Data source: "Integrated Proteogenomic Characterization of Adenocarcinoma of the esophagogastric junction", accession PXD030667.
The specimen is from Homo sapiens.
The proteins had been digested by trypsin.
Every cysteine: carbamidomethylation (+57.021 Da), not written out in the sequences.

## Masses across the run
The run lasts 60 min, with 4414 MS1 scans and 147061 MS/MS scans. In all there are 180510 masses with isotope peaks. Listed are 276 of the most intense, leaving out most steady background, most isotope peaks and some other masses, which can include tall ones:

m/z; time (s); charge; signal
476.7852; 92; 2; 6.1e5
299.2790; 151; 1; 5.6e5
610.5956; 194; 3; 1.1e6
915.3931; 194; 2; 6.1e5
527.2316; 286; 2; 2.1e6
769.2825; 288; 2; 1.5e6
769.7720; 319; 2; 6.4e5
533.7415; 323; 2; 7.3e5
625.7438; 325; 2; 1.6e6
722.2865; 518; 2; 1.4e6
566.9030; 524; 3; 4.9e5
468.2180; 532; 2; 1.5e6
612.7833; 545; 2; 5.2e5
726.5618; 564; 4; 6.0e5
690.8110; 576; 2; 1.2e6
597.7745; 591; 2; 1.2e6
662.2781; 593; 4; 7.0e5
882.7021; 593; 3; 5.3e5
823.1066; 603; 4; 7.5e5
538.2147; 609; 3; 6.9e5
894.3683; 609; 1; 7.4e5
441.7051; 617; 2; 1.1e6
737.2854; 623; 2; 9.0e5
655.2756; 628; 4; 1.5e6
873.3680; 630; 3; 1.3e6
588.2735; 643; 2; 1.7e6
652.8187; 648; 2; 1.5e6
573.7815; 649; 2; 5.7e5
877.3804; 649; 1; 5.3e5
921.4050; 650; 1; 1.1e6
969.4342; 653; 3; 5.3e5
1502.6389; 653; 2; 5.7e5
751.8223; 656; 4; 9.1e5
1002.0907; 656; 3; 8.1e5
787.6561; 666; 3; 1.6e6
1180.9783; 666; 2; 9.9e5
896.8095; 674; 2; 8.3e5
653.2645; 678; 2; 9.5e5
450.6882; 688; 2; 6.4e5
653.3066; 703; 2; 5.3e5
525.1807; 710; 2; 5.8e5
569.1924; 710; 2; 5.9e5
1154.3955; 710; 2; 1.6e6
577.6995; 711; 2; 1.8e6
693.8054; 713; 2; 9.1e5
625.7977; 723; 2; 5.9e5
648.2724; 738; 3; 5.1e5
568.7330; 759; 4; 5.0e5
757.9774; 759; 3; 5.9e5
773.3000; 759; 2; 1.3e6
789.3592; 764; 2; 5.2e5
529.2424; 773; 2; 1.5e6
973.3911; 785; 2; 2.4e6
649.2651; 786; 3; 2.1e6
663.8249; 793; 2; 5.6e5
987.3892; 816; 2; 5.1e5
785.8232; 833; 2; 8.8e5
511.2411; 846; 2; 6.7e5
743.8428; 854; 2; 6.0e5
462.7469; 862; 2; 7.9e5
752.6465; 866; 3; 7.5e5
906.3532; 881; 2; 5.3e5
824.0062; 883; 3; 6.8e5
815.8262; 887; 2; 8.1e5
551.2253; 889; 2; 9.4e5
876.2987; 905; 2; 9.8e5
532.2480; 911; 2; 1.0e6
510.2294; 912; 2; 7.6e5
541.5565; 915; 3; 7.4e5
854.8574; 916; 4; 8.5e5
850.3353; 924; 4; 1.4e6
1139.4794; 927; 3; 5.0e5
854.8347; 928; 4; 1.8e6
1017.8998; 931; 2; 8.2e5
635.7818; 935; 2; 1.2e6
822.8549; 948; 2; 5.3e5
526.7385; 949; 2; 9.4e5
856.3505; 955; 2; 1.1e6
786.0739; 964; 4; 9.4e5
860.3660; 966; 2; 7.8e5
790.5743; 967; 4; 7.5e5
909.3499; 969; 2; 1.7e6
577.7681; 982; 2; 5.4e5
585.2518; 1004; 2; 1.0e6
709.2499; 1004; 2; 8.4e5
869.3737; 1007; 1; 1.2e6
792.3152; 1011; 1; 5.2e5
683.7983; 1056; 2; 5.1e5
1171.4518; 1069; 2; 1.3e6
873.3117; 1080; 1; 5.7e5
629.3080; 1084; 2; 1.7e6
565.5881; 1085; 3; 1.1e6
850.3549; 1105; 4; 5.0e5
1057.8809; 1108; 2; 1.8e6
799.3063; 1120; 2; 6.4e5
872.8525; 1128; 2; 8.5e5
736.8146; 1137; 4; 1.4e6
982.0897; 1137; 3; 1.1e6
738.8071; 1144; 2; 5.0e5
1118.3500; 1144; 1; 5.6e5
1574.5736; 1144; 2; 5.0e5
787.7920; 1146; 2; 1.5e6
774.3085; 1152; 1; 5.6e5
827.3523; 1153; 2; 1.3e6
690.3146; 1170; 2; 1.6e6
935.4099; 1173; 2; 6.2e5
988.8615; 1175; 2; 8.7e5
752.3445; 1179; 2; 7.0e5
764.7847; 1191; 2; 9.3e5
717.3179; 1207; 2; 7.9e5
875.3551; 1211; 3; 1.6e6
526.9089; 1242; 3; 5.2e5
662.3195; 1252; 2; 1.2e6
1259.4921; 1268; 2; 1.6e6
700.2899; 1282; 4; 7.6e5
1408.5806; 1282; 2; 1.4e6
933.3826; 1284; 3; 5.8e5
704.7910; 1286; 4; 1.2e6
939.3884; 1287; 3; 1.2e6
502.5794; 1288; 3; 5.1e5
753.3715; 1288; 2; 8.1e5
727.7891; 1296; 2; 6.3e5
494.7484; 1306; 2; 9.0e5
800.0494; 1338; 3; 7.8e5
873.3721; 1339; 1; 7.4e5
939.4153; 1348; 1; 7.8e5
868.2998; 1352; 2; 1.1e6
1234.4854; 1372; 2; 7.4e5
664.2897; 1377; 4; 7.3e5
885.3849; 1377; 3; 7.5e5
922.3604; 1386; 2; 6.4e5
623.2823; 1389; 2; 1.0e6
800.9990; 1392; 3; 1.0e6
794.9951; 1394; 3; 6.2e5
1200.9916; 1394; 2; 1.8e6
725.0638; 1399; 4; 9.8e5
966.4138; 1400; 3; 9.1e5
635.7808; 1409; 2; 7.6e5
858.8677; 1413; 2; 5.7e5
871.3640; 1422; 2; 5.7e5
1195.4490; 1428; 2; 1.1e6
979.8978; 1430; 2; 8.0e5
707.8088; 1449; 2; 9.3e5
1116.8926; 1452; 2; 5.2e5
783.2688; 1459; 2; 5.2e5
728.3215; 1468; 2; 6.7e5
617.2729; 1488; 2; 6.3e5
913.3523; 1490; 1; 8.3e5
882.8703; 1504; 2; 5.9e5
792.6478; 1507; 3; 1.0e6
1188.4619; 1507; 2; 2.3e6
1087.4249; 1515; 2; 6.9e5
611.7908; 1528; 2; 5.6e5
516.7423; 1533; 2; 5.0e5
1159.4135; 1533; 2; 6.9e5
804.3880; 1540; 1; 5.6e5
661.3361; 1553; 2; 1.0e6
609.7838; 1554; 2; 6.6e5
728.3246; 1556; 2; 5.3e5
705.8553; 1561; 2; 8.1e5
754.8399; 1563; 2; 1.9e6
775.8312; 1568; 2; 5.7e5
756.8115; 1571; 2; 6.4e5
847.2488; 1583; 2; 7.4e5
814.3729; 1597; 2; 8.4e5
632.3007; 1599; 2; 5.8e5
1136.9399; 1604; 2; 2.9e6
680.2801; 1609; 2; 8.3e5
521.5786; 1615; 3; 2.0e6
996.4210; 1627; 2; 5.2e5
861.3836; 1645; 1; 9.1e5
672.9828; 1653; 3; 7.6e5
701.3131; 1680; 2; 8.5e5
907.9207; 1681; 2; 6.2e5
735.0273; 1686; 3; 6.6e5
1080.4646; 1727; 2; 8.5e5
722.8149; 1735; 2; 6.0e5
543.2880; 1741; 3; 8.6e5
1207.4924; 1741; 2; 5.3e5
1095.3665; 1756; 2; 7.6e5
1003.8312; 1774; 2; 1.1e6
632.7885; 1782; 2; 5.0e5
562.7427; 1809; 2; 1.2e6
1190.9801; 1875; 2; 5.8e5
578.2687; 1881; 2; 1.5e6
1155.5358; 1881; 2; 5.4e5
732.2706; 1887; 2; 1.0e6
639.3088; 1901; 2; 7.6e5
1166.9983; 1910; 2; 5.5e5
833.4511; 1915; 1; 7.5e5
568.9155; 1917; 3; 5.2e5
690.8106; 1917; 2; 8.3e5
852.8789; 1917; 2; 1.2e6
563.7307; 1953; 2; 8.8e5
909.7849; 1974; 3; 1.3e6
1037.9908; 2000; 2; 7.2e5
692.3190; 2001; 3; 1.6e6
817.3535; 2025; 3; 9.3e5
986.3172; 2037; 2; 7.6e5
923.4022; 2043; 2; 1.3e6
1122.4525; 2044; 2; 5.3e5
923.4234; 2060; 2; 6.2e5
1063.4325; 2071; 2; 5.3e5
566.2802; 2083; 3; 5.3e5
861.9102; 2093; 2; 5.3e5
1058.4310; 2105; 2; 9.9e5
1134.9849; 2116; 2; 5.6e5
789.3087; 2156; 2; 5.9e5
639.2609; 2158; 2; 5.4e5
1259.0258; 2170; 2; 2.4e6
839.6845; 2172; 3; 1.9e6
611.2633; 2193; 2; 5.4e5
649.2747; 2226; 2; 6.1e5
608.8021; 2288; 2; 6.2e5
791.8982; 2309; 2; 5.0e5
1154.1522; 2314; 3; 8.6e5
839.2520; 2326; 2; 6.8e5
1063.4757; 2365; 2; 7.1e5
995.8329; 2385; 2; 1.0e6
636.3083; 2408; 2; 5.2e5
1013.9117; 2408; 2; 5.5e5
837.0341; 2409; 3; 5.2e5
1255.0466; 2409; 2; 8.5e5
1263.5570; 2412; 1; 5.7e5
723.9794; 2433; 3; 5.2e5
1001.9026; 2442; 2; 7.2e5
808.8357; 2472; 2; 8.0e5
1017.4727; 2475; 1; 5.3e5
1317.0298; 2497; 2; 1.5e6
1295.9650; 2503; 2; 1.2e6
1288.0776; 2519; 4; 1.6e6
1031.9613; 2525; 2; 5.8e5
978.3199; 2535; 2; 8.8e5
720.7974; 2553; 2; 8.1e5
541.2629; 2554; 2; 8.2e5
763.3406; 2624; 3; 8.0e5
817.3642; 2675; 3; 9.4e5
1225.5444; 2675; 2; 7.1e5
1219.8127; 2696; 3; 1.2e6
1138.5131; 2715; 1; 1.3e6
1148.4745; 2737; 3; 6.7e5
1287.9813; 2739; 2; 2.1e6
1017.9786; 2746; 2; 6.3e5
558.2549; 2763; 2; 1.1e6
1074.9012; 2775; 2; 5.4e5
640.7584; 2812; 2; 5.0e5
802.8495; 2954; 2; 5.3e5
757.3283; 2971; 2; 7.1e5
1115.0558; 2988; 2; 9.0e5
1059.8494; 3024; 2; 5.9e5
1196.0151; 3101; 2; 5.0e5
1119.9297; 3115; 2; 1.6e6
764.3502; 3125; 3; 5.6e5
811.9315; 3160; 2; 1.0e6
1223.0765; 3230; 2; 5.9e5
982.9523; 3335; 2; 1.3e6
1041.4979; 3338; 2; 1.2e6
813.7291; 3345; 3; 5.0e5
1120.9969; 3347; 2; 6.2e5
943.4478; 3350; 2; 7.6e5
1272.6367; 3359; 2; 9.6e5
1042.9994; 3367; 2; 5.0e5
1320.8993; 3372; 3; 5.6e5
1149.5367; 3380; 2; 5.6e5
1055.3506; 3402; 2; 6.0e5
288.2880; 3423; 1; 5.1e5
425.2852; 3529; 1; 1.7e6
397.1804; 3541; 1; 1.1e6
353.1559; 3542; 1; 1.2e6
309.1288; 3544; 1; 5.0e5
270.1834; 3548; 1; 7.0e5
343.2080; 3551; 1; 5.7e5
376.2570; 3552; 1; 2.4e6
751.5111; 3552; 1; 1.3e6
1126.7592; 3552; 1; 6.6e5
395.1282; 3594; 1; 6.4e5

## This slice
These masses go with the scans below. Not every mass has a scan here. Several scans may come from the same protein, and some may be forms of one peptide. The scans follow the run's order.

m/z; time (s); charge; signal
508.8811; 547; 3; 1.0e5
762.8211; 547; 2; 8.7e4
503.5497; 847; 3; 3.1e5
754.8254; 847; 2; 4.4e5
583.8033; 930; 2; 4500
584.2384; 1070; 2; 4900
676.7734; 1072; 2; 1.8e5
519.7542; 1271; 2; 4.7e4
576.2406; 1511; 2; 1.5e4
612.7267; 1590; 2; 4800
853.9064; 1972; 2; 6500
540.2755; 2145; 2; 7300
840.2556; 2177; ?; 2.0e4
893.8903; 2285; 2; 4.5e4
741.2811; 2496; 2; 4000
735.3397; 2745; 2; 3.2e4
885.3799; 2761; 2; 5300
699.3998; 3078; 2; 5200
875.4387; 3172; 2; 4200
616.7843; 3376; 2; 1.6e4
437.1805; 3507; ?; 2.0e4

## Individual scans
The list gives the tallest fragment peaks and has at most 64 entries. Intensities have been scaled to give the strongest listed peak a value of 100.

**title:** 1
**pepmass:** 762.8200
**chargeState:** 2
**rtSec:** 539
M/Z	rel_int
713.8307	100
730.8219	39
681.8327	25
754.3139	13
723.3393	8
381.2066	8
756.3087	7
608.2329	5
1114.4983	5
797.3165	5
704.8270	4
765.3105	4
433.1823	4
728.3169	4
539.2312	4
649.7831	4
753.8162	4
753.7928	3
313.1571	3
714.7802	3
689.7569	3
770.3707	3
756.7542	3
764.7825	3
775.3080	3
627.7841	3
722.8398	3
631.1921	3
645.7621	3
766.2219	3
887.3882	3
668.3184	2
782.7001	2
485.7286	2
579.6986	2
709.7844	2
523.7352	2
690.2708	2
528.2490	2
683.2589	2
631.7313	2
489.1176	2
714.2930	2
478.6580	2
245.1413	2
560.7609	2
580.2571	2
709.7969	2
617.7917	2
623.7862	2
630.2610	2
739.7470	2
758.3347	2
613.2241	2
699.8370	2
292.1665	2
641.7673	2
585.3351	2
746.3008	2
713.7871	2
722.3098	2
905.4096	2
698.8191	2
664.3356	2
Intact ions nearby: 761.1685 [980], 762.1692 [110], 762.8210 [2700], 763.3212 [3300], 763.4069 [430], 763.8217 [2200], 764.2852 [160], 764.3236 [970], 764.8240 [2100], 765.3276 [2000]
Candidate peptides:
* RSS[Phospho]KEEAEM[Oxidation]AYK (confidence 60%)
* RS[Phospho]SKEEAEM[Oxidation]AYK (confidence 35%)
Same sequence; the site is what is uncertain.
Peak assignments, assuming the first: 381.2066: y3+ | 528.2490: y4+ | 728.3169: y6+ | 1114.4983: y9+ | 539.2312: b4+ | 797.3165: b6+ | 608.2329: b10++ | 689.7569: b11++ | 313.1571: b3-H3PO4+ | 770.3707: b7-H3PO4+ | 523.7352: b9-H3PO4++ | 713.8307: precursor-H3PO4++ | 730.8219: precursor-CH4SO++ | 753.8162: precursor-H2O++ | 754.3139: precursor-NH3++

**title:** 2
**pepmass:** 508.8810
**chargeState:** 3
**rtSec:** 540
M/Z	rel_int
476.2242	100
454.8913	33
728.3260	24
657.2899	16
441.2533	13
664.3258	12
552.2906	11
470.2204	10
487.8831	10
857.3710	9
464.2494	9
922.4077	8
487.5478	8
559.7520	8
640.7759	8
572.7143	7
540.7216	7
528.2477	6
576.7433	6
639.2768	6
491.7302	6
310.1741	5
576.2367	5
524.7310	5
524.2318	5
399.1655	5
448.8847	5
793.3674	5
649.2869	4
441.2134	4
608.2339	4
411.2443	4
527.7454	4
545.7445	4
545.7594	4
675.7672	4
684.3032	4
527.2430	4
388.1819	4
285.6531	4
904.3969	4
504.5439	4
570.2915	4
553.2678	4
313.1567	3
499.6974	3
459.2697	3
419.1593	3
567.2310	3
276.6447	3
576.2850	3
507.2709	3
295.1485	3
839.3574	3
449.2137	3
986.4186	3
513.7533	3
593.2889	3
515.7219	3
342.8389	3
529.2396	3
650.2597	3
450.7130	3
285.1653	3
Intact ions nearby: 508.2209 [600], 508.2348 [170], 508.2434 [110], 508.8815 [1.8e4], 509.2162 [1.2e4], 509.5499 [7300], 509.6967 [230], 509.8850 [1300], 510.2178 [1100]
Candidate peptides:
* RSS[Phospho]KEEAEM[Oxidation]AYK (confidence 55%)
* RS[Phospho]SKEEAEM[Oxidation]AYK (confidence 45%)
Same sequence; the site is what is uncertain.
Peak assignments, assuming the first: 310.1741: y2+ | 528.2477: y4+ | 657.2899: y5+ | 728.3260: y6+ | 857.3710: y7+ | 986.4186: y8+ | 399.1655: b6++ | 572.7143: b9++ | 608.2339: b10++ | 464.2494: y4-CH4SO+ | 593.2889: y5-CH4SO+ | 639.2768: y5-H2O+ | 664.3258: y6-CH4SO+ | 793.3674: y7-CH4SO+ | 839.3574: y7-H2O+ | 922.4077: y8-CH4SO+ | 675.7672: y11-H2O++ | 313.1567: b3-H3PO4+ | 441.2533: b4-H3PO4+ | 570.2915: b5-H3PO4+ | 650.2597: b5-H2O+ | 285.6531: b5-H3PO4++ | 640.7759: b11-H3PO4++ | 476.2242: precursor-H3PO4+++ | 487.5478: precursor-CH4SO+++ | 419.1593: internal AEM[Oxidation]A | 487.8831: precursor-CH4SO+++ 13C

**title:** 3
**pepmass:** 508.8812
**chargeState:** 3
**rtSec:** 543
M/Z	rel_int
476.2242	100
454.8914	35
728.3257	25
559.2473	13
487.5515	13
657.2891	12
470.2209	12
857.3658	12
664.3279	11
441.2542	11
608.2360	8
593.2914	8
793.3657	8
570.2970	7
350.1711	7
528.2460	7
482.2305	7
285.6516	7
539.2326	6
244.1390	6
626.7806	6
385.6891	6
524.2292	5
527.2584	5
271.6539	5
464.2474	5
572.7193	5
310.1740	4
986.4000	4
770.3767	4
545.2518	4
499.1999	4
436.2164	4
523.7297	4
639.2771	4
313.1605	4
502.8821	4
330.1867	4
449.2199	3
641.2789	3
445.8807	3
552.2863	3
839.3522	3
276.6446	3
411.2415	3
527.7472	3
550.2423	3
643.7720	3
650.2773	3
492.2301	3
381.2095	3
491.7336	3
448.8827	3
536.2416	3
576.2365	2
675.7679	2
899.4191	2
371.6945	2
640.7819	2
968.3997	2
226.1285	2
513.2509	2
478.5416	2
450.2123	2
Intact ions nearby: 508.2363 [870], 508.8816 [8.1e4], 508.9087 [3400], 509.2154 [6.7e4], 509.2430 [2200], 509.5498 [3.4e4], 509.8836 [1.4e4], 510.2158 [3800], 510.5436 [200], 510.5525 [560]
Candidate peptides:
* RSS[Phospho]KEEAEM[Oxidation]AYK (confidence 50%)
* RS[Phospho]SKEEAEM[Oxidation]AYK (confidence 50%)
Same sequence; the site is what is uncertain.
Peak assignments, assuming the first: 310.1740: y2+ | 381.2095: y3+ | 528.2460: y4+ | 657.2891: y5+ | 728.3257: y6+ | 857.3658: y7+ | 986.4000: y8+ | 244.1390: b2+ | 539.2326: b4+ | 499.1999: b8++ | 572.7193: b9++ | 608.2360: b10++ | 464.2474: y4-CH4SO+ | 593.2914: y5-CH4SO+ | 639.2771: y5-H2O+ | 664.3279: y6-CH4SO+ | 793.3657: y7-CH4SO+ | 839.3522: y7-H2O+ | 968.3997: y8-H2O+ | 675.7679: y11-H2O++ | 226.1285: b2-H2O+ | 313.1605: b3-H3PO4+ | 441.2542: b4-H3PO4+ | 570.2970: b5-H3PO4+ | 285.6516: b5-H3PO4++ | 350.1711: b6-H3PO4++ | 770.3767: b7-H3PO4+ | 385.6891: b7-H3PO4++ | 899.4191: b8-H3PO4+ | 450.2123: b8-H3PO4++ | 523.7297: b9-H3PO4++ | 559.2473: b10-H3PO4++ | 640.7819: b11-H3PO4++ | 476.2242: precursor-H3PO4+++ | 487.5515: precursor-CH4SO+++ | 502.8821: precursor-H2O+++ | 524.2292: b9-H3PO4++ 13C | 641.2789: b11-H3PO4++ 13C

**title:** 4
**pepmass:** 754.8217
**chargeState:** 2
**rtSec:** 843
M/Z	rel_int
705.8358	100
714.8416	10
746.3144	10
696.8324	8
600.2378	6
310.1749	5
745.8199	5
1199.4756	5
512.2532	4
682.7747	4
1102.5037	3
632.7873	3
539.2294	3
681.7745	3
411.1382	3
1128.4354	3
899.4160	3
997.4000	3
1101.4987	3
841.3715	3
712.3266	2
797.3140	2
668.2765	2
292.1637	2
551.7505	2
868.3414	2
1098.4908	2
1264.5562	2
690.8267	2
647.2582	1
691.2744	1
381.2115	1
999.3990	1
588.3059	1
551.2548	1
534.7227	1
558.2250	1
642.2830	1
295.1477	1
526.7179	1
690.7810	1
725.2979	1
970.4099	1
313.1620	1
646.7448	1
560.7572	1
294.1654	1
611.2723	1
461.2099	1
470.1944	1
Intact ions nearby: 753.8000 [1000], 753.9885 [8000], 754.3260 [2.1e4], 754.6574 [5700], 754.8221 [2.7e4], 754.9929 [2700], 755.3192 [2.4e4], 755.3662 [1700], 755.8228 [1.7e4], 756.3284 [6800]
Candidate peptides:
* RSS[Phospho]KEEAEMAYK (confidence 50%)
* RS[Phospho]SKEEAEMAYK (confidence 45%)
Same sequence; the site is what is uncertain.
Peak assignments, assuming the first: 310.1749: y2+ | 381.2115: y3+ | 512.2532: y4+ | 712.3266: y6+ | 841.3715: y7+ | 970.4099: y8+ | 411.1382: b3+ | 539.2294: b4+ | 668.2765: b5+ | 797.3140: b6+ | 868.3414: b7+ | 997.4000: b8+ | 1128.4354: b9+ | 1199.4756: b10+ | 600.2378: b10++ | 681.7745: b11++ | 292.1637: y2-H2O+ | 313.1620: b3-H3PO4+ | 899.4160: b8-H3PO4+ | 1101.4987: b10-H3PO4+ | 551.2548: b10-H3PO4++ | 1264.5562: b11-H3PO4+ | 632.7873: b11-H3PO4++ | 705.8358: precursor-H3PO4++ | 745.8199: precursor-H2O++ | 746.3144: precursor-NH3++ | 1102.5037: b10-H3PO4+ 13C

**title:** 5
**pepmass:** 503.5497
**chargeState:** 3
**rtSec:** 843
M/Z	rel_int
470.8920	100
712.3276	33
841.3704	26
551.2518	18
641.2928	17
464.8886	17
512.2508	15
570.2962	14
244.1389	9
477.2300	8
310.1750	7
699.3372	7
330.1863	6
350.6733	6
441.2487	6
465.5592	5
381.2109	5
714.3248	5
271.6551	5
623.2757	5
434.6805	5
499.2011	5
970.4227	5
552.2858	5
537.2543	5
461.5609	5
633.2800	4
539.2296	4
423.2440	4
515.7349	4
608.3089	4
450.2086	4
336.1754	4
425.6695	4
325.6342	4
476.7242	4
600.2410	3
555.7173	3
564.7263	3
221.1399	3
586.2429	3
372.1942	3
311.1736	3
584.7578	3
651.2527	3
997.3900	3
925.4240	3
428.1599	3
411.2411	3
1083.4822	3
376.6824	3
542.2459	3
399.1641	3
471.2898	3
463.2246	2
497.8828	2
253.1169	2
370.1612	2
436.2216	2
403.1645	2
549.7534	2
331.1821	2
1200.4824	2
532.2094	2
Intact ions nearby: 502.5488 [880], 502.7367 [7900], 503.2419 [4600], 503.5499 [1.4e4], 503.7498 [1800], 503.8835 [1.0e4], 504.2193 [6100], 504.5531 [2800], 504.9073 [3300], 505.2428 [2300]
Candidate peptides:
* RSS[Phospho]KEEAEMAYK (confidence 75%)
* RS[Phospho]SKEEAEMAYK (confidence 20%)
Same sequence; the site is what is uncertain.
Peak assignments, assuming the first: 310.1750: y2+ | 381.2109: y3+ | 512.2508: y4+ | 641.2928: y5+ | 712.3276: y6+ | 841.3704: y7+ | 970.4227: y8+ | 549.7534: y9++ | 244.1389: b2+ | 539.2296: b4+ | 399.1641: b6++ | 434.6805: b7++ | 997.3900: b8+ | 499.2011: b8++ | 564.7263: b9++ | 600.2410: b10++ | 623.2757: y5-H2O+ | 441.2487: b4-H3PO4+ | 570.2962: b5-H3PO4+ | 651.2527: b5-NH3+ | 325.6342: b5-H2O++ | 699.3372: b6-H3PO4+ | 425.6695: b7-H2O++ | 450.2086: b8-H3PO4++ | 515.7349: b9-H3PO4++ | 555.7173: b9-H2O++ | 551.2518: b10-H3PO4++ | 470.8920: precursor-H3PO4+++ | 497.8828: precursor-NH3+++ | 403.1645: internal AEMA

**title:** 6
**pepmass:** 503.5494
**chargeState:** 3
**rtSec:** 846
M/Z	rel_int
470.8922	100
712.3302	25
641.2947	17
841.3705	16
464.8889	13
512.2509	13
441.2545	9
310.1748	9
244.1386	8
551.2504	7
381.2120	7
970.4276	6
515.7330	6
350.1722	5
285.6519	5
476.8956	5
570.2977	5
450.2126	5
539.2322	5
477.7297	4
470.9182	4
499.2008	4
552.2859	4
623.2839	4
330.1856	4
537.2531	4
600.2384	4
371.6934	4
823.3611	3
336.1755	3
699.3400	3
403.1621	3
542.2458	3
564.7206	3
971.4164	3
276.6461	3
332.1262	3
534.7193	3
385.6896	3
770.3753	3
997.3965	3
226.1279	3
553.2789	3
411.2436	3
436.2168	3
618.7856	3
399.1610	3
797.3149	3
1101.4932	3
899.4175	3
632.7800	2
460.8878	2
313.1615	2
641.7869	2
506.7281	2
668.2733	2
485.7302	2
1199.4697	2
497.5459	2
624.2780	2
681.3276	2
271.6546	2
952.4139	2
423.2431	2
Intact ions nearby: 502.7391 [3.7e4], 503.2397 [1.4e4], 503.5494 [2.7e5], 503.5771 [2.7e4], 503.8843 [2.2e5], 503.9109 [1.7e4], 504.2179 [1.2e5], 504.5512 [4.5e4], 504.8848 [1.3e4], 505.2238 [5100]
Candidate peptides:
* RS[Phospho]SKEEAEMAYK (confidence 50%)
* RSS[Phospho]KEEAEMAYK (confidence 50%)
Same sequence; the site is what is uncertain.
Peak assignments, assuming the first: 310.1748: y2+ | 381.2120: y3+ | 512.2509: y4+ | 641.2947: y5+ | 712.3302: y6+ | 841.3705: y7+ | 539.2322: b4+ | 668.2733: b5+ | 797.3149: b6+ | 399.1610: b6++ | 997.3965: b8+ | 499.2008: b8++ | 564.7206: b9++ | 1199.4697: b10+ | 600.2384: b10++ | 623.2839: y5-H2O+ | 823.3611: y7-H2O+ | 226.1279: b2-H3PO4+ | 313.1615: b3-H3PO4+ | 441.2545: b4-H3PO4+ | 570.2977: b5-H3PO4+ | 285.6519: b5-H3PO4++ | 699.3400: b6-H3PO4+ | 350.1722: b6-H3PO4++ | 770.3753: b7-H3PO4+ | 385.6896: b7-H3PO4++ | 899.4175: b8-H3PO4+ | 450.2126: b8-H3PO4++ | 515.7330: b9-H3PO4++ | 1101.4932: b10-H3PO4+ | 551.2504: b10-H3PO4++ | 632.7800: b11-H3PO4++ | 470.8922: precursor-H3PO4+++ | 497.5459: precursor-H2O+++ | 332.1262: internal AEM | 403.1621: internal AEMA

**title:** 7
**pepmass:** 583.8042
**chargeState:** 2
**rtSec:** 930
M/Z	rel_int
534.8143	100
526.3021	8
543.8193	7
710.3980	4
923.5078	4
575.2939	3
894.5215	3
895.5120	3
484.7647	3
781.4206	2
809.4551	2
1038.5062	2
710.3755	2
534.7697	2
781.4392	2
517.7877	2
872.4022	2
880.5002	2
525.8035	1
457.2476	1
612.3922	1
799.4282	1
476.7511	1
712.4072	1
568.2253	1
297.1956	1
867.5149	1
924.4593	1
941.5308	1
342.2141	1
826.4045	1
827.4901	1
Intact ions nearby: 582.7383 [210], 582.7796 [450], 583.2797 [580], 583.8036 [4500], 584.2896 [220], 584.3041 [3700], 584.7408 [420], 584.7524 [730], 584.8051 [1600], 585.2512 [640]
Candidate peptides:
* KNVDRVS[Phospho]IR (confidence 99%)
Peak assignments: 710.3755: y5+ | 924.4593: y7+ | 1038.5062: y8+ | 342.2141: b3+ | 457.2476: b4+ | 712.4072: b6+ | 612.3922: y5-H3PO4+ | 781.4392: b7-H3PO4+ | 894.5215: b8-H3PO4+ | 534.8143: precursor-H3PO4++ | 575.2939: precursor-NH3++

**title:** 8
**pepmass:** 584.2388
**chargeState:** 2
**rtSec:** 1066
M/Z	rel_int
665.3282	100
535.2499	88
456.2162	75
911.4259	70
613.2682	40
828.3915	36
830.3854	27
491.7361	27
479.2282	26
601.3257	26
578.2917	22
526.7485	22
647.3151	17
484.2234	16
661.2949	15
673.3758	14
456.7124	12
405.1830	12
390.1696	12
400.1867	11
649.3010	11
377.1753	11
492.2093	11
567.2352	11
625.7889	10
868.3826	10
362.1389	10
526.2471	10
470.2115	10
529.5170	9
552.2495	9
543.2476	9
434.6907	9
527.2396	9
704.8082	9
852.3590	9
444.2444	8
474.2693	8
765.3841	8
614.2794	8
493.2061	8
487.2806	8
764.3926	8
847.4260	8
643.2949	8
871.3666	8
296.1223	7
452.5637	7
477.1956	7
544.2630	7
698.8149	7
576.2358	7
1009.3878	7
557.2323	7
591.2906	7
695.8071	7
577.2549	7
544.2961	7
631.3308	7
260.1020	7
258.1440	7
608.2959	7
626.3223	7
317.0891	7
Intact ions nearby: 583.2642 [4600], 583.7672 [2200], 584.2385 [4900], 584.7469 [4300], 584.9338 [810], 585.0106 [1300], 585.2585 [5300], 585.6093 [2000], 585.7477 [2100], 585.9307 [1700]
Candidate peptides:
* SAT[Phospho]YSVGM[Oxidation]QK (confidence 98%)
Peak assignments: 479.2282: y4+ | 578.2917: y5+ | 665.3282: y6+ | 828.3915: y7+ | 258.1440: y2-NH3+ | 601.3257: y6-CH4SO+ | 647.3151: y6-H2O+ | 764.3926: y7-CH4SO+ | 911.4259: y8-H3PO4+ | 456.2162: y8-H3PO4++ | 491.7361: y9-H3PO4++ | 492.2093: b5-H3PO4+ | 535.2499: precursor-H3PO4++

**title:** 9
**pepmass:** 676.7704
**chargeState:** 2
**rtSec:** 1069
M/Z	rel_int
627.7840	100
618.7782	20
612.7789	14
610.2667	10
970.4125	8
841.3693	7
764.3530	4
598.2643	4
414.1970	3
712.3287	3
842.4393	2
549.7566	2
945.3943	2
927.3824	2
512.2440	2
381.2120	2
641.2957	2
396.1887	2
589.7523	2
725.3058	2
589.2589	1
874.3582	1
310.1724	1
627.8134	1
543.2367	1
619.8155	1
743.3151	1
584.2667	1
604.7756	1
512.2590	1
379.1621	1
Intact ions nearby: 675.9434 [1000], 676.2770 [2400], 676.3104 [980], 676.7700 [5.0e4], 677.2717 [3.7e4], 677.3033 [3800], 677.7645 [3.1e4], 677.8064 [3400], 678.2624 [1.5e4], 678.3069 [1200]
Candidate peptides:
* SS[Phospho]KEEAEMAYK (confidence 85%)
* S[Phospho]SKEEAEMAYK (confidence 15%)
Same sequence; the site is what is uncertain.
Peak assignments, assuming the first: 310.1724: y2+ | 381.2120: y3+ | 512.2590: y4+ | 641.2957: y5+ | 712.3287: y6+ | 841.3693: y7+ | 970.4125: y8+ | 549.7566: y9++ | 584.2667: y10-H3PO4++ | 414.1970: b4-H3PO4+ | 543.2367: b5-H3PO4+ | 743.3151: b7-H3PO4+ | 874.3582: b8-H3PO4+ | 945.3943: b9-H3PO4+ | 627.7840: precursor-H3PO4++

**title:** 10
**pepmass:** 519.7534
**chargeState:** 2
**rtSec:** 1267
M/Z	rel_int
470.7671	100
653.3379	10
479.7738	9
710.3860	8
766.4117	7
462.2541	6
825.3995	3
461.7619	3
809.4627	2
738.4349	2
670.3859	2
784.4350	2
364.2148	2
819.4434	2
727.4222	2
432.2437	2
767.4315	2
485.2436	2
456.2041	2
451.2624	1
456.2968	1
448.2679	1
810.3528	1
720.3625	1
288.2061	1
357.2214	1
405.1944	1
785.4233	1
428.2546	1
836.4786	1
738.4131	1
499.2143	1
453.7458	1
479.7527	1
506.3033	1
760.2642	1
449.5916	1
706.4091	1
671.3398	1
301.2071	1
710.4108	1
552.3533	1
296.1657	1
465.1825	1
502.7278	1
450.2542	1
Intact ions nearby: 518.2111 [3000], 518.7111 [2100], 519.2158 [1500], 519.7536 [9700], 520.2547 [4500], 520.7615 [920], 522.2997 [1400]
Candidate peptides:
* NVDRVS[Phospho]IR (confidence 99%)
Peak assignments: 288.2061: y2+ | 825.3995: y6+ | 485.2436: b4+ | 357.2214: y3-H3PO4+ | 456.2968: y4-H3PO4+ | 727.4222: y6-H3PO4+ | 364.2148: y6-H3PO4++ | 653.3379: b6-H3PO4+ | 766.4117: b7-H3PO4+ | 470.7671: precursor-H3PO4++

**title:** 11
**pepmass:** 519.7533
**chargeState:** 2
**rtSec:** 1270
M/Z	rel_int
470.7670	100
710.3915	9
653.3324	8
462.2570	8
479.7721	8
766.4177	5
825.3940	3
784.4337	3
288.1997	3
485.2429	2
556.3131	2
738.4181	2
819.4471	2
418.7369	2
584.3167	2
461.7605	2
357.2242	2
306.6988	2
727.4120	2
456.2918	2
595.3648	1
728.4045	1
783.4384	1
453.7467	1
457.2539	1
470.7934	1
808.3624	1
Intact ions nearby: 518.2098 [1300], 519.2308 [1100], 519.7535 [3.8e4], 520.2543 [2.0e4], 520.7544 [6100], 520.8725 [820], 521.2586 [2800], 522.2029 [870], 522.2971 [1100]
The same precursor as scan 10 and at about the same time. Shared peaks include scan 10's b4+, y2+ and y6+.
Candidate peptides:
* NVDRVS[Phospho]IR (confidence 99%)
Peak assignments: 288.1997: y2+ | 825.3940: y6+ | 485.2429: b4+ | 584.3167: b5+ | 357.2242: y3-H3PO4+ | 456.2918: y4-H3PO4+ | 306.6988: y5-H3PO4++ | 727.4120: y6-H3PO4+ | 808.3624: y6-NH3+ | 653.3324: b6-H3PO4+ | 766.4177: b7-H3PO4+ | 457.2539: a4+ | 470.7670: precursor-H3PO4++

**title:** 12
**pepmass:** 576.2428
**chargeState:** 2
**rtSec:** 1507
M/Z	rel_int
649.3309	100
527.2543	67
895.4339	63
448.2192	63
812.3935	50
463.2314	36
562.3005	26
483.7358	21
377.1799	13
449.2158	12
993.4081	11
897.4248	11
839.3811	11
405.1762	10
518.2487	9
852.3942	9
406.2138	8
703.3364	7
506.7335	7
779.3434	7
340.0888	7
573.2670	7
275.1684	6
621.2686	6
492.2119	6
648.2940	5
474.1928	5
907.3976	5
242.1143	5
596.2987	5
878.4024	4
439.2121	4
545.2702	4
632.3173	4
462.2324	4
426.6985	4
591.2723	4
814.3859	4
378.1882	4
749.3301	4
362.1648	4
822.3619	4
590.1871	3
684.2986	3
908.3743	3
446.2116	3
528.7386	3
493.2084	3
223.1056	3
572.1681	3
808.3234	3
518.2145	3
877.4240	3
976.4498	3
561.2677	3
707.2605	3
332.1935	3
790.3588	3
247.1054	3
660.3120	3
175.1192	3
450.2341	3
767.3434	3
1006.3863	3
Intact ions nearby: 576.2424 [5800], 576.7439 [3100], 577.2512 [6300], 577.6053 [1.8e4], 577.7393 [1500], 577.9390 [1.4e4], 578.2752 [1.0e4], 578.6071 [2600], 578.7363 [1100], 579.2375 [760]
Against scan 8, the neutral mass is about 15.99 Da lighter. Moved by the same mass: that scan's y4+ to 463.2314, y5+ to 562.3005, y6+ to 649.3309, y7+ to 812.3935.
Candidate peptides:
* SAT[Phospho]YSVGMQK (confidence 99%)
Peak assignments: 275.1684: y2+ | 406.2138: y3+ | 463.2314: y4+ | 562.3005: y5+ | 649.3309: y6+ | 812.3935: y7+ | 993.4081: y8+ | 340.0888: b3+ | 590.1871: b5+ | 545.2702: y5-NH3+ | 895.4339: y8-H3PO4+ | 448.2192: y8-H3PO4++ | 483.7358: y9-H3PO4++ | 242.1143: b3-H3PO4+ | 405.1762: b4-H3PO4+ | 492.2119: b5-H3PO4+ | 572.1681: b5-H2O+ | 591.2723: b6-H3PO4+ | 648.2940: b7-H3PO4+ | 779.3434: b8-H3PO4+ | 907.3976: b9-H3PO4+ | 527.2543: precursor-H3PO4++

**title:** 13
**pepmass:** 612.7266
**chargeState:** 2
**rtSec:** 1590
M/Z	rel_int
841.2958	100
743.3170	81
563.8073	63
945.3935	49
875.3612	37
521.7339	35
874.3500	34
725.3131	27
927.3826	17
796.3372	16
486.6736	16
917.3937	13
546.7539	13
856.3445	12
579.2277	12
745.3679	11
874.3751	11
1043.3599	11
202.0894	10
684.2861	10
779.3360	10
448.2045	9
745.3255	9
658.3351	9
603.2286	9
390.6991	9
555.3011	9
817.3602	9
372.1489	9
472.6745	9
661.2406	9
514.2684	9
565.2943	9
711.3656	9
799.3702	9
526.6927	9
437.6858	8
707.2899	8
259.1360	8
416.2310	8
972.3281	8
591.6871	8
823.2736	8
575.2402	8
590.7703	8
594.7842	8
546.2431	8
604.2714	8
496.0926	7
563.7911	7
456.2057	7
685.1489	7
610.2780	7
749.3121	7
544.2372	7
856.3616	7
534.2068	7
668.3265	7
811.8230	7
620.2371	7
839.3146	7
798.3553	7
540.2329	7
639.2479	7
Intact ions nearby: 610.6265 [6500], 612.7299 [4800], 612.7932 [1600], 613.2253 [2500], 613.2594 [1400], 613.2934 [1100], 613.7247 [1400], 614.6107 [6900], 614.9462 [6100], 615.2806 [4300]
Candidate peptides:
* S[Phospho]SKEEAEMAY (confidence 20%)
* SS[Phospho]KEEAEMAY (confidence 10%)
Same sequence; the site is what is uncertain.
Peak assignments, assuming the first: 841.2958: b7+ | 972.3281: b8+ | 486.6736: b8++ | 1043.3599: b9+ | 743.3170: b7-H3PO4+ | 823.2736: b7-H2O+ | 874.3500: b8-H3PO4+ | 437.6858: b8-H3PO4++ | 945.3935: b9-H3PO4+ | 875.3612: b8-H3PO4+ 13C

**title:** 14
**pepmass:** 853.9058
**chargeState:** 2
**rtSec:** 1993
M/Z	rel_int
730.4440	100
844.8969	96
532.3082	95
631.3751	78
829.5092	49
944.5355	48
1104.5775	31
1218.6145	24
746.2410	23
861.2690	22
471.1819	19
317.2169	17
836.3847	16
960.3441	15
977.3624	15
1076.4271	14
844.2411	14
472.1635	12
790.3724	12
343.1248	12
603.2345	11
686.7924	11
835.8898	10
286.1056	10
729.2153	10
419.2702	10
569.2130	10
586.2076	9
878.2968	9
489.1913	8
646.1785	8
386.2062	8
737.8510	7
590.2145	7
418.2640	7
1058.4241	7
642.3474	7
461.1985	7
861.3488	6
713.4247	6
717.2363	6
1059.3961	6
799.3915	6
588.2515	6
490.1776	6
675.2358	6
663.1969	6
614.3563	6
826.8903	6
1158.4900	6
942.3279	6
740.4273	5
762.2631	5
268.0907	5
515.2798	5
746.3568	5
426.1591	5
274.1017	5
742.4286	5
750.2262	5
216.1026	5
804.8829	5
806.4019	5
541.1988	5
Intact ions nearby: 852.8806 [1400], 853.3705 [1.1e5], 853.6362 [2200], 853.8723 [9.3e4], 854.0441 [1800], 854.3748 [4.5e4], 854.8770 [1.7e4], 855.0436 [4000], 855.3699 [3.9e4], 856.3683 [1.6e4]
Candidate peptides:
* QSSGENCDVVVNTLGK (confidence 99%)
Peak assignments: 317.2169: y3+ | 418.2640: y4+ | 532.3082: y5+ | 631.3751: y6+ | 730.4440: y7+ | 829.5092: y8+ | 944.5355: y9+ | 1104.5775: y10+ | 1218.6145: y11+ | 746.3568: y14++ | 489.1913: b5+ | 603.2345: b6+ | 878.2968: b8+ | 977.3624: b9+ | 1076.4271: b10+ | 515.2798: y5-NH3+ | 614.3563: y6-NH3+ | 713.4247: y7-NH3+ | 737.8510: y14-NH3++ | 286.1056: b3-NH3+ | 343.1248: b4-NH3+ | 471.1819: b5-H2O+ | 472.1635: b5-NH3+ | 586.2076: b6-NH3+ | 746.2410: b7-NH3+ | 861.2690: b8-NH3+ | 960.3441: b9-NH3+ | 1058.4241: b10-H2O+ | 1059.3961: b10-NH3+ | 461.1985: a5+ | 844.8969: precursor-H2O++ | 274.1017: internal SGE

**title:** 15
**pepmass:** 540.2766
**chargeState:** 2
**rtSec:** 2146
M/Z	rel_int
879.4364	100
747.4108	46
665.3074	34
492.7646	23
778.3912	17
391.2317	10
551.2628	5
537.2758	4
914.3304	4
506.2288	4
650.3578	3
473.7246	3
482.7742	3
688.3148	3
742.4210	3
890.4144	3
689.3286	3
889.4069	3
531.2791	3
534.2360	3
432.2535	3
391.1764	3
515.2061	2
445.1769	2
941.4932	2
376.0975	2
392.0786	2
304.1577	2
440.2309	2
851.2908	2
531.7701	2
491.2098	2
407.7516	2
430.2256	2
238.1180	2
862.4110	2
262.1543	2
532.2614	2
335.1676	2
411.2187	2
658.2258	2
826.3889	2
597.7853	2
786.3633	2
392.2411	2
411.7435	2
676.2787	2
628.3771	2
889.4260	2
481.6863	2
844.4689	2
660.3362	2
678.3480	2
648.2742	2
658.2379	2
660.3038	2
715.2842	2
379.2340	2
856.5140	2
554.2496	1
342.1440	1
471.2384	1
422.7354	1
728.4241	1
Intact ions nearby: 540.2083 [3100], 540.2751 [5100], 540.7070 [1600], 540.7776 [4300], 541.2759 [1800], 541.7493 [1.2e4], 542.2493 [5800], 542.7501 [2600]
Candidate peptides:
* TVTINCPFK (confidence 95%)
Peak assignments: 391.2317: y3+ | 551.2628: y4+ | 665.3074: y5+ | 778.3912: y6+ | 879.4364: y7+ | 440.2309: y7++ | 689.3286: b6+ | 534.2360: y4-NH3+ | 648.2742: y5-NH3+ | 862.4110: y7-NH3+ | 531.2791: precursor-H2O++ | 531.7701: precursor-NH3++

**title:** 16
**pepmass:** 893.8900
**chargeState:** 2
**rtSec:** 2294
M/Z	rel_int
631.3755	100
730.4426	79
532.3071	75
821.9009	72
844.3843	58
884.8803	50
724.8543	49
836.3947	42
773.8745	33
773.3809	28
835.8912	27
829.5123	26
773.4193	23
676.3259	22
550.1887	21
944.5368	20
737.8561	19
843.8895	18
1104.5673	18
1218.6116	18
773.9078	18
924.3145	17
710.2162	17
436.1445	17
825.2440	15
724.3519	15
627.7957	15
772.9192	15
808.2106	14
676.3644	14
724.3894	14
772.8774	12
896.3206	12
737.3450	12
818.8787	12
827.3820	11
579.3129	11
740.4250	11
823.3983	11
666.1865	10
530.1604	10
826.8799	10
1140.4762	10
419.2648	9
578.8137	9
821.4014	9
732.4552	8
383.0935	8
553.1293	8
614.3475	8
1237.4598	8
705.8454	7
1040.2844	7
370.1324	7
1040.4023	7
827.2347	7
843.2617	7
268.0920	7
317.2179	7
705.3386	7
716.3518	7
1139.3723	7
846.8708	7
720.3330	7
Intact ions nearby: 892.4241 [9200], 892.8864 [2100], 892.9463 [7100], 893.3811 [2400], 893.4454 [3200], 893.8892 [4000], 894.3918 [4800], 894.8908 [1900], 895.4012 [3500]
Compared with scan 14, this peptide measures about 79.97 Da heavier. Shared peaks include that scan's y3+, y5+, y6+, y7+, y8+, y9+, y10+ and y11+.
Candidate peptides:
* QSS[Phospho]GENCDVVVNTLGK (confidence 70%)
* QS[Phospho]SGENCDVVVNTLGK (confidence 25%)
Same sequence; the site is what is uncertain.
Peak assignments, assuming the first: 317.2179: y3+ | 532.3071: y5+ | 631.3755: y6+ | 730.4426: y7+ | 829.5123: y8+ | 944.5368: y9+ | 1104.5673: y10+ | 1218.6116: y11+ | 383.0935: b3+ | 614.3475: y6-NH3+ | 737.3450: y14-H3PO4++ | 1139.3723: b10-NH3+ | 1237.4598: b11-H2O+ | 884.8803: precursor-H2O++

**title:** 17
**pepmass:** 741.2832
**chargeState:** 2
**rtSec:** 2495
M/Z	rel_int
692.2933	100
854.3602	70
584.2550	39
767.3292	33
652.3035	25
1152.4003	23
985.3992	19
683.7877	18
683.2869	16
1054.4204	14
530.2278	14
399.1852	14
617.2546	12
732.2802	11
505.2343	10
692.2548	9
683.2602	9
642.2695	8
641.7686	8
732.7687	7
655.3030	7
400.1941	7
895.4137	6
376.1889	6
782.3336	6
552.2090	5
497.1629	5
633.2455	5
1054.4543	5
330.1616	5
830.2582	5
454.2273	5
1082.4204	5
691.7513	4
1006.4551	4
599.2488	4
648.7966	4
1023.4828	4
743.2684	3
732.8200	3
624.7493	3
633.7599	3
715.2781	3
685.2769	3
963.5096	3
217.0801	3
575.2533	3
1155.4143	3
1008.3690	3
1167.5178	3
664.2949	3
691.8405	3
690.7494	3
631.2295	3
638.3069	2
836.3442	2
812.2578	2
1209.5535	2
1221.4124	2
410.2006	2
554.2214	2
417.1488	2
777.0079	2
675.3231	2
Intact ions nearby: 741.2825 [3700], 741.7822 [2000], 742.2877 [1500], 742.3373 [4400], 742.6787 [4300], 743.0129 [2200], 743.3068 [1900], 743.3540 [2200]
Candidate peptides:
* TDIS[Phospho]MSDFENSR (confidence 99%)
Peak assignments: 376.1889: y3+ | 505.2343: y4+ | 652.3035: y5+ | 767.3292: y6+ | 854.3602: y7+ | 985.3992: y8+ | 1152.4003: y9+ | 633.2455: y10++ | 690.7494: y11++ | 217.0801: b2+ | 330.1616: b3+ | 497.1629: b4+ | 830.2582: b7+ | 836.3442: y7-H2O+ | 1054.4204: y9-H3PO4+ | 1167.5178: y10-H3PO4+ | 584.2550: y10-H3PO4++ | 641.7686: y11-H3PO4++ | 399.1852: b4-H3PO4+ | 530.2278: b5-H3PO4+ | 617.2546: b6-H3PO4+ | 812.2578: b7-H2O+ | 692.2933: precursor-H3PO4++ | 732.2802: precursor-H2O++ | 732.7687: precursor-NH3++ | 642.2695: y11-H3PO4++ 13C

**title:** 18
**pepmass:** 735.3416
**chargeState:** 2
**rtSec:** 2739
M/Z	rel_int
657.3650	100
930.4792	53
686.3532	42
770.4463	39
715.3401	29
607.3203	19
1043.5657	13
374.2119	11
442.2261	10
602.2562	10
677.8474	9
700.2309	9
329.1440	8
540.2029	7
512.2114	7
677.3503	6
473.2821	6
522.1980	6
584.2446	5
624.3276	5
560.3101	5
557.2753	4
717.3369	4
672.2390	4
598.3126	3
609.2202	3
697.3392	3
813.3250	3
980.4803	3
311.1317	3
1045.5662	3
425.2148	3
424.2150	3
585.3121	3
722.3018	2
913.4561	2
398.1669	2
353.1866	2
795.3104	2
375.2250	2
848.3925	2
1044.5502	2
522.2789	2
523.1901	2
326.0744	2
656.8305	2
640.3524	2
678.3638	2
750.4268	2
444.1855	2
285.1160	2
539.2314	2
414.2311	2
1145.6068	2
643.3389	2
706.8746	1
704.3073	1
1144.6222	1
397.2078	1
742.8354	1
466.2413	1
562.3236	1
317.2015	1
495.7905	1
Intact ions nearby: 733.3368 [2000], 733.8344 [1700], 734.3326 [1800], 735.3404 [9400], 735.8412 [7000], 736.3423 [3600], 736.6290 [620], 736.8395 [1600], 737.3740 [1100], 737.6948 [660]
Candidate peptides:
* SAS[Phospho]TLCLPSVGAAR (confidence 85%)
* S[Phospho]ASTLCLPSVGAAR (confidence 10%)
Same sequence; the site is what is uncertain.
Peak assignments, assuming the first: 374.2119: y4+ | 473.2821: y5+ | 560.3101: y6+ | 657.3650: y7+ | 770.4463: y8+ | 930.4792: y9+ | 1043.5657: y10+ | 522.2789: y10++ | 1144.6222: y11+ | 326.0744: b3+ | 540.2029: b5+ | 700.2309: b6+ | 813.3250: b7+ | 913.4561: y9-NH3+ | 607.3203: y12-H3PO4++ | 329.1440: b4-H3PO4+ | 442.2261: b5-H3PO4+ | 522.1980: b5-H2O+ | 602.2562: b6-H3PO4+ | 715.3401: b7-H3PO4+ | 795.3104: b7-H2O+ | 512.2114: a5+ | 672.2390: a6+ | 686.3532: precursor-H3PO4++

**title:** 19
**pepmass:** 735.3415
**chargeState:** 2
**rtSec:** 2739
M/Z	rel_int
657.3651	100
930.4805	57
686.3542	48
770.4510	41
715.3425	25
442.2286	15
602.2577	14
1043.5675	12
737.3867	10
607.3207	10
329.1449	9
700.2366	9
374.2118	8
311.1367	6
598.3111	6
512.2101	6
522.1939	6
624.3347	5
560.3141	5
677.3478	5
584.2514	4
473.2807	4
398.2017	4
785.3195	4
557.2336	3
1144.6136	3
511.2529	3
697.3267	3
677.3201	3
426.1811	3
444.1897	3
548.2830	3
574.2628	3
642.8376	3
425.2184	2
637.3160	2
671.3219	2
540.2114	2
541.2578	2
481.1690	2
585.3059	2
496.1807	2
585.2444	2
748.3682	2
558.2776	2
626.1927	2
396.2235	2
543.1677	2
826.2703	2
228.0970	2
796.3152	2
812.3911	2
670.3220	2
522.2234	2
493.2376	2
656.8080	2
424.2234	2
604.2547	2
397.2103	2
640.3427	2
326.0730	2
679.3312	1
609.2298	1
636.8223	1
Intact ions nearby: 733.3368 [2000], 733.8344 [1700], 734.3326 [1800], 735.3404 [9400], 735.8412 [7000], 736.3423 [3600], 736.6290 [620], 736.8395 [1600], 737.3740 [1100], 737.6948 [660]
The same precursor as scan 18 and at about the same time. Shared peaks include that scan's y4+, y5+, y6+, y7+, y8+, y9+, y10+ and y11+.
Candidate peptides:
* SAS[Phospho]TLCLPSVGAAR (confidence 95%)
Peak assignments: 374.2118: y4+ | 473.2807: y5+ | 560.3141: y6+ | 657.3651: y7+ | 770.4510: y8+ | 930.4805: y9+ | 1043.5675: y10+ | 1144.6136: y11+ | 326.0730: b3+ | 540.2114: b5+ | 700.2366: b6+ | 640.3427: y7-NH3+ | 607.3207: y12-H3PO4++ | 642.8376: y13-H3PO4++ | 228.0970: b3-H3PO4+ | 329.1449: b4-H3PO4+ | 442.2286: b5-H3PO4+ | 522.1939: b5-H2O+ | 602.2577: b6-H3PO4+ | 715.3425: b7-H3PO4+ | 812.3911: b8-H3PO4+ | 512.2101: a5+ | 686.3542: precursor-H3PO4++

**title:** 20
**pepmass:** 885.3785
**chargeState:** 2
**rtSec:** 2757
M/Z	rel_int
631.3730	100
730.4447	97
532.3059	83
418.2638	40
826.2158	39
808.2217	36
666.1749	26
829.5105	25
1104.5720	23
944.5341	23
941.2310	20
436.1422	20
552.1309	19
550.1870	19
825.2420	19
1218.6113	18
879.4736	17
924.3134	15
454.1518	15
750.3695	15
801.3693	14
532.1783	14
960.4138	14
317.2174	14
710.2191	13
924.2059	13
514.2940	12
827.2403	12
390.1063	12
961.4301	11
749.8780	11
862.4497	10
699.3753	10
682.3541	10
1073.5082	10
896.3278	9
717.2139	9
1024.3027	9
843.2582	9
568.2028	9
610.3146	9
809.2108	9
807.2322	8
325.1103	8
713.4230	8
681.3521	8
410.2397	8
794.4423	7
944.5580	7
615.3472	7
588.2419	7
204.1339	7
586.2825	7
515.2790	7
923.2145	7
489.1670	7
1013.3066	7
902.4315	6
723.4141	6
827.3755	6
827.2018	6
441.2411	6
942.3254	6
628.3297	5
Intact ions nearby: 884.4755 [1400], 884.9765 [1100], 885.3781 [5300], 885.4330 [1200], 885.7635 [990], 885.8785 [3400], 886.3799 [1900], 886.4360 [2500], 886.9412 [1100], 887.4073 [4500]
Relative to scan 14, this peptide measures about 62.95 Da heavier. Shared peaks include scan 14's y4+, y5+, y6+, y7+, y8+, y9+, y10+ and y11+. Shifted by that mass: scan 14's b5+ to 552.1309, b6+ to 666.1749, b8+ to 941.2310.
Candidate peptides:
* [Gln->pyro-Glu]-QS[Phospho]SGENCDVVVNTLGK (confidence 55%)
* [Gln->pyro-Glu]-QSS[Phospho]GENCDVVVNTLGK (confidence 45%)
Same sequence; the site is what is uncertain.
Peak assignments, assuming the first: 204.1339: y2+ | 317.2174: y3+ | 418.2638: y4+ | 532.3059: y5+ | 631.3730: y6+ | 730.4447: y7+ | 829.5105: y8+ | 944.5341: y9+ | 1104.5720: y10+ | 1218.6113: y11+ | 552.1309: b5+ | 666.1749: b6+ | 941.2310: b8+ | 514.2940: y5-H2O+ | 515.2790: y5-NH3+ | 713.4230: y7-NH3+ | 325.1103: b4-H3PO4+ | 454.1518: b5-H3PO4+ | 568.2028: b6-H3PO4+ | 843.2582: b8-H3PO4+ | 923.2145: b8-H2O+ | 924.2059: b8-NH3+ | 942.3254: b9-H3PO4+ | 390.1063: internal NCD

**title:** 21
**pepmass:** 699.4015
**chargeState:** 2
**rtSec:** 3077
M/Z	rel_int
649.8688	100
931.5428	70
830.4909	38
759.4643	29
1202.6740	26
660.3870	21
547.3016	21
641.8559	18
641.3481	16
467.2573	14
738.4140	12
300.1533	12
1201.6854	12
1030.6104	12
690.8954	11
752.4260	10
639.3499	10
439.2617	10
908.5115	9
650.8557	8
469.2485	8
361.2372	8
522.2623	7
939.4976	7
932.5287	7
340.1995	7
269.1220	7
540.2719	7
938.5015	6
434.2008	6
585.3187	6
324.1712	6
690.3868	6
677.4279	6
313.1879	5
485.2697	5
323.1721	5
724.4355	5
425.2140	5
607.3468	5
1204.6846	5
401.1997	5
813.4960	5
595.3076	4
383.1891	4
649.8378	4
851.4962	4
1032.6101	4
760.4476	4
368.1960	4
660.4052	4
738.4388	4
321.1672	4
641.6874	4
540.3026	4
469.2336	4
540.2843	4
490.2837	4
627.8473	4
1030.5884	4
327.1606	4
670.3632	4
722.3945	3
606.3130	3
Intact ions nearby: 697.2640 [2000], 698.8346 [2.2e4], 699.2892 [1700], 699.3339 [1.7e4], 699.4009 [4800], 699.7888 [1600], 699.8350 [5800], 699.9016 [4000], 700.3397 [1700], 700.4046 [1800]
Candidate peptides:
* VPGNVTAVLGETLK (confidence 99%)
Peak assignments: 490.2837: y4+ | 547.3016: y5+ | 660.3870: y6+ | 759.4643: y7+ | 830.4909: y8+ | 931.5428: y9+ | 1030.6104: y10+ | 1201.6854: y12+ | 649.8688: y13++ | 368.1960: b4+ | 467.2573: b5+ | 639.3499: b7+ | 738.4140: b8+ | 851.4962: b9+ | 908.5115: b10+ | 641.3481: y13-NH3++ | 340.1995: a4+ | 439.2617: a5+ | 690.3868: precursor-H2O++ | 690.8954: precursor-NH3++ | 269.1220: internal PGN | 300.1533: internal LGE | 401.1997: internal LGET | 540.2719: internal PGNVTA

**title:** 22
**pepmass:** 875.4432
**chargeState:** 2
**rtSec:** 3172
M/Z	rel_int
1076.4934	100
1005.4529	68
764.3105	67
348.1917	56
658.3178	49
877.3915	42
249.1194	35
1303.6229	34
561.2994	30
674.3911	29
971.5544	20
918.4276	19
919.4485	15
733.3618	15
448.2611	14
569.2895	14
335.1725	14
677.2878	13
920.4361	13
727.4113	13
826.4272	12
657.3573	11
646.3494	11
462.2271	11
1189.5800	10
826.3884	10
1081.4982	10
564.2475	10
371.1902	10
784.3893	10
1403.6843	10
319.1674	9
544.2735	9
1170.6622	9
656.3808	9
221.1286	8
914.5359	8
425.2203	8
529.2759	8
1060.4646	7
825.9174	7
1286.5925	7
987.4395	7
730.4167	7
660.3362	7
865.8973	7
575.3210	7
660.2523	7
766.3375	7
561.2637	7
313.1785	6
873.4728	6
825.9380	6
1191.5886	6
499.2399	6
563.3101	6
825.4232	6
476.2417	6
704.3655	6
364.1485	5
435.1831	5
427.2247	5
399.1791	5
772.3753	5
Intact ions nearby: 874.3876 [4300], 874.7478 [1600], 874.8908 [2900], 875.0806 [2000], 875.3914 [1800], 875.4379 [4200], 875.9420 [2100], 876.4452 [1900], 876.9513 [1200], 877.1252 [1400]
Candidate peptides:
* TFVVNIAQLSQDDSGR (confidence 99%)
Peak assignments: 319.1674: y3+ | 677.2878: y6+ | 764.3105: y7+ | 877.3915: y8+ | 1005.4529: y9+ | 1076.4934: y10+ | 1189.5800: y11+ | 1303.6229: y12+ | 249.1194: b2+ | 348.1917: b3+ | 561.2994: b5+ | 674.3911: b6+ | 873.4728: b8+ | 660.2523: y6-NH3+ | 987.4395: y9-H2O+ | 1286.5925: y12-NH3+ | 544.2735: b5-NH3+ | 656.3808: b6-H2O+ | 657.3573: b6-NH3+ | 727.4113: b7-H2O+ | 221.1286: a2+ | 427.2247: internal NIAQ

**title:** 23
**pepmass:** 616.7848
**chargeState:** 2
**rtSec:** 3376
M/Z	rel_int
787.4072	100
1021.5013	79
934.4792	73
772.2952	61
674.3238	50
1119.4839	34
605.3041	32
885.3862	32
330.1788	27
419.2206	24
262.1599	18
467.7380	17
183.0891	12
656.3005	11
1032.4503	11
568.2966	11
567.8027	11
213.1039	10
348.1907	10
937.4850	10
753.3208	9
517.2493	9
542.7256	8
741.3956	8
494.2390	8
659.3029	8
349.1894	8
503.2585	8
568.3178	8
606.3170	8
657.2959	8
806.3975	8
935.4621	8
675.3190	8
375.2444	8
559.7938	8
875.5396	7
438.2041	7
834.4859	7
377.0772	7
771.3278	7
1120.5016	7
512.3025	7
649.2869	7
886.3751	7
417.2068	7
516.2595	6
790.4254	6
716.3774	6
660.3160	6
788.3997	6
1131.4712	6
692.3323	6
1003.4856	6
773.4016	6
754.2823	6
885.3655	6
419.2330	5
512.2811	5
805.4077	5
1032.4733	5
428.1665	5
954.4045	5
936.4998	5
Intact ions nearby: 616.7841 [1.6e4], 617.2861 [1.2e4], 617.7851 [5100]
Candidate peptides:
* LSFLS[Phospho]WGTNK (confidence 99%)
Peak assignments: 419.2206: y4+ | 605.3041: y5+ | 772.2952: y6+ | 885.3862: y7+ | 1032.4503: y8+ | 1119.4839: y9+ | 348.1907: b3+ | 674.3238: y6-H3PO4+ | 754.2823: y6-H2O+ | 787.4072: y7-H3PO4+ | 934.4792: y8-H3PO4+ | 467.7380: y8-H3PO4++ | 1021.5013: y9-H3PO4+ | 330.1788: b3-H2O+ | 716.3774: b6-H3PO4+ | 773.4016: b7-H3PO4+ | 954.4045: b8-H2O+ | 567.8027: precursor-H3PO4++

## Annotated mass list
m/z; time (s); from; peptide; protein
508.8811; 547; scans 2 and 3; RSS[Phospho]KEEAEM[Oxidation]AYK (site uncertain); PIGR
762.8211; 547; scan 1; RSS[Phospho]KEEAEM[Oxidation]AYK (site uncertain); PIGR
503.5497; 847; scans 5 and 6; RSS[Phospho]KEEAEMAYK (site uncertain); PIGR
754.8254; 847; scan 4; RSS[Phospho]KEEAEMAYK (site uncertain); PIGR
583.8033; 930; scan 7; KNVDRVS[Phospho]IR; PIGR
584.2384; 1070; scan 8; SAT[Phospho]YSVGM[Oxidation]QK; RHPN2P1 (or a close relative)
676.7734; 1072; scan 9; SS[Phospho]KEEAEMAYK (site uncertain); PIGR
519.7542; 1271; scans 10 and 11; NVDRVS[Phospho]IR; PIGR
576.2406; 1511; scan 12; SAT[Phospho]YSVGMQK; RHPN2P1 (or a close relative)
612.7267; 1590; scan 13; S[Phospho]SKEEAEMAY (only a guess); PIGR, if the peptide is right
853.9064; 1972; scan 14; QSSGENCDVVVNTLGK; PIGR
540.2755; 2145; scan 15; TVTINCPFK; PIGR
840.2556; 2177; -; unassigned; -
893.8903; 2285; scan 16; QSS[Phospho]GENCDVVVNTLGK (site uncertain); PIGR
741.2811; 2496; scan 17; TDIS[Phospho]MSDFENSR; PIGR
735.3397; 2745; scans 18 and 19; SAS[Phospho]TLCLPSVGAAR; RHPN2P1 (or a close relative)
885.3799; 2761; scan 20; [Gln->pyro-Glu]-QS[Phospho]SGENCDVVVNTLGK (site uncertain); PIGR
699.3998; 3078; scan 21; VPGNVTAVLGETLK; PIGR
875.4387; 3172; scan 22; TFVVNIAQLSQDDSGR; PIGR
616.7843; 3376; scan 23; LSFLS[Phospho]WGTNK; RHPN2P1 (or a close relative)
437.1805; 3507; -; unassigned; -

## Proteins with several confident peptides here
- Scans 1, 2, 3, 4, 5, 6, 7, 9, 10, 11, 14, 15, 16, 17, 20, 21 and 22: 9 peptides of Polymeric immunoglobulin receptor (PIGR, P01833). These scans cover residues 92-107, 147-155, 273-288, 466-479, 667-675, 679-690 and 733-744 of its 764 residues. Scan 13 may belong here too.
- Scans 8, 12, 18, 19 and 23: 3 peptides of Putative rhophilin-2-like protein RHPN2P1 (RHPN2P1, A8MT19). These scans cover residues 501-510, 535-544 and 549-562 of its 583 residues. Each could also come from a close relative.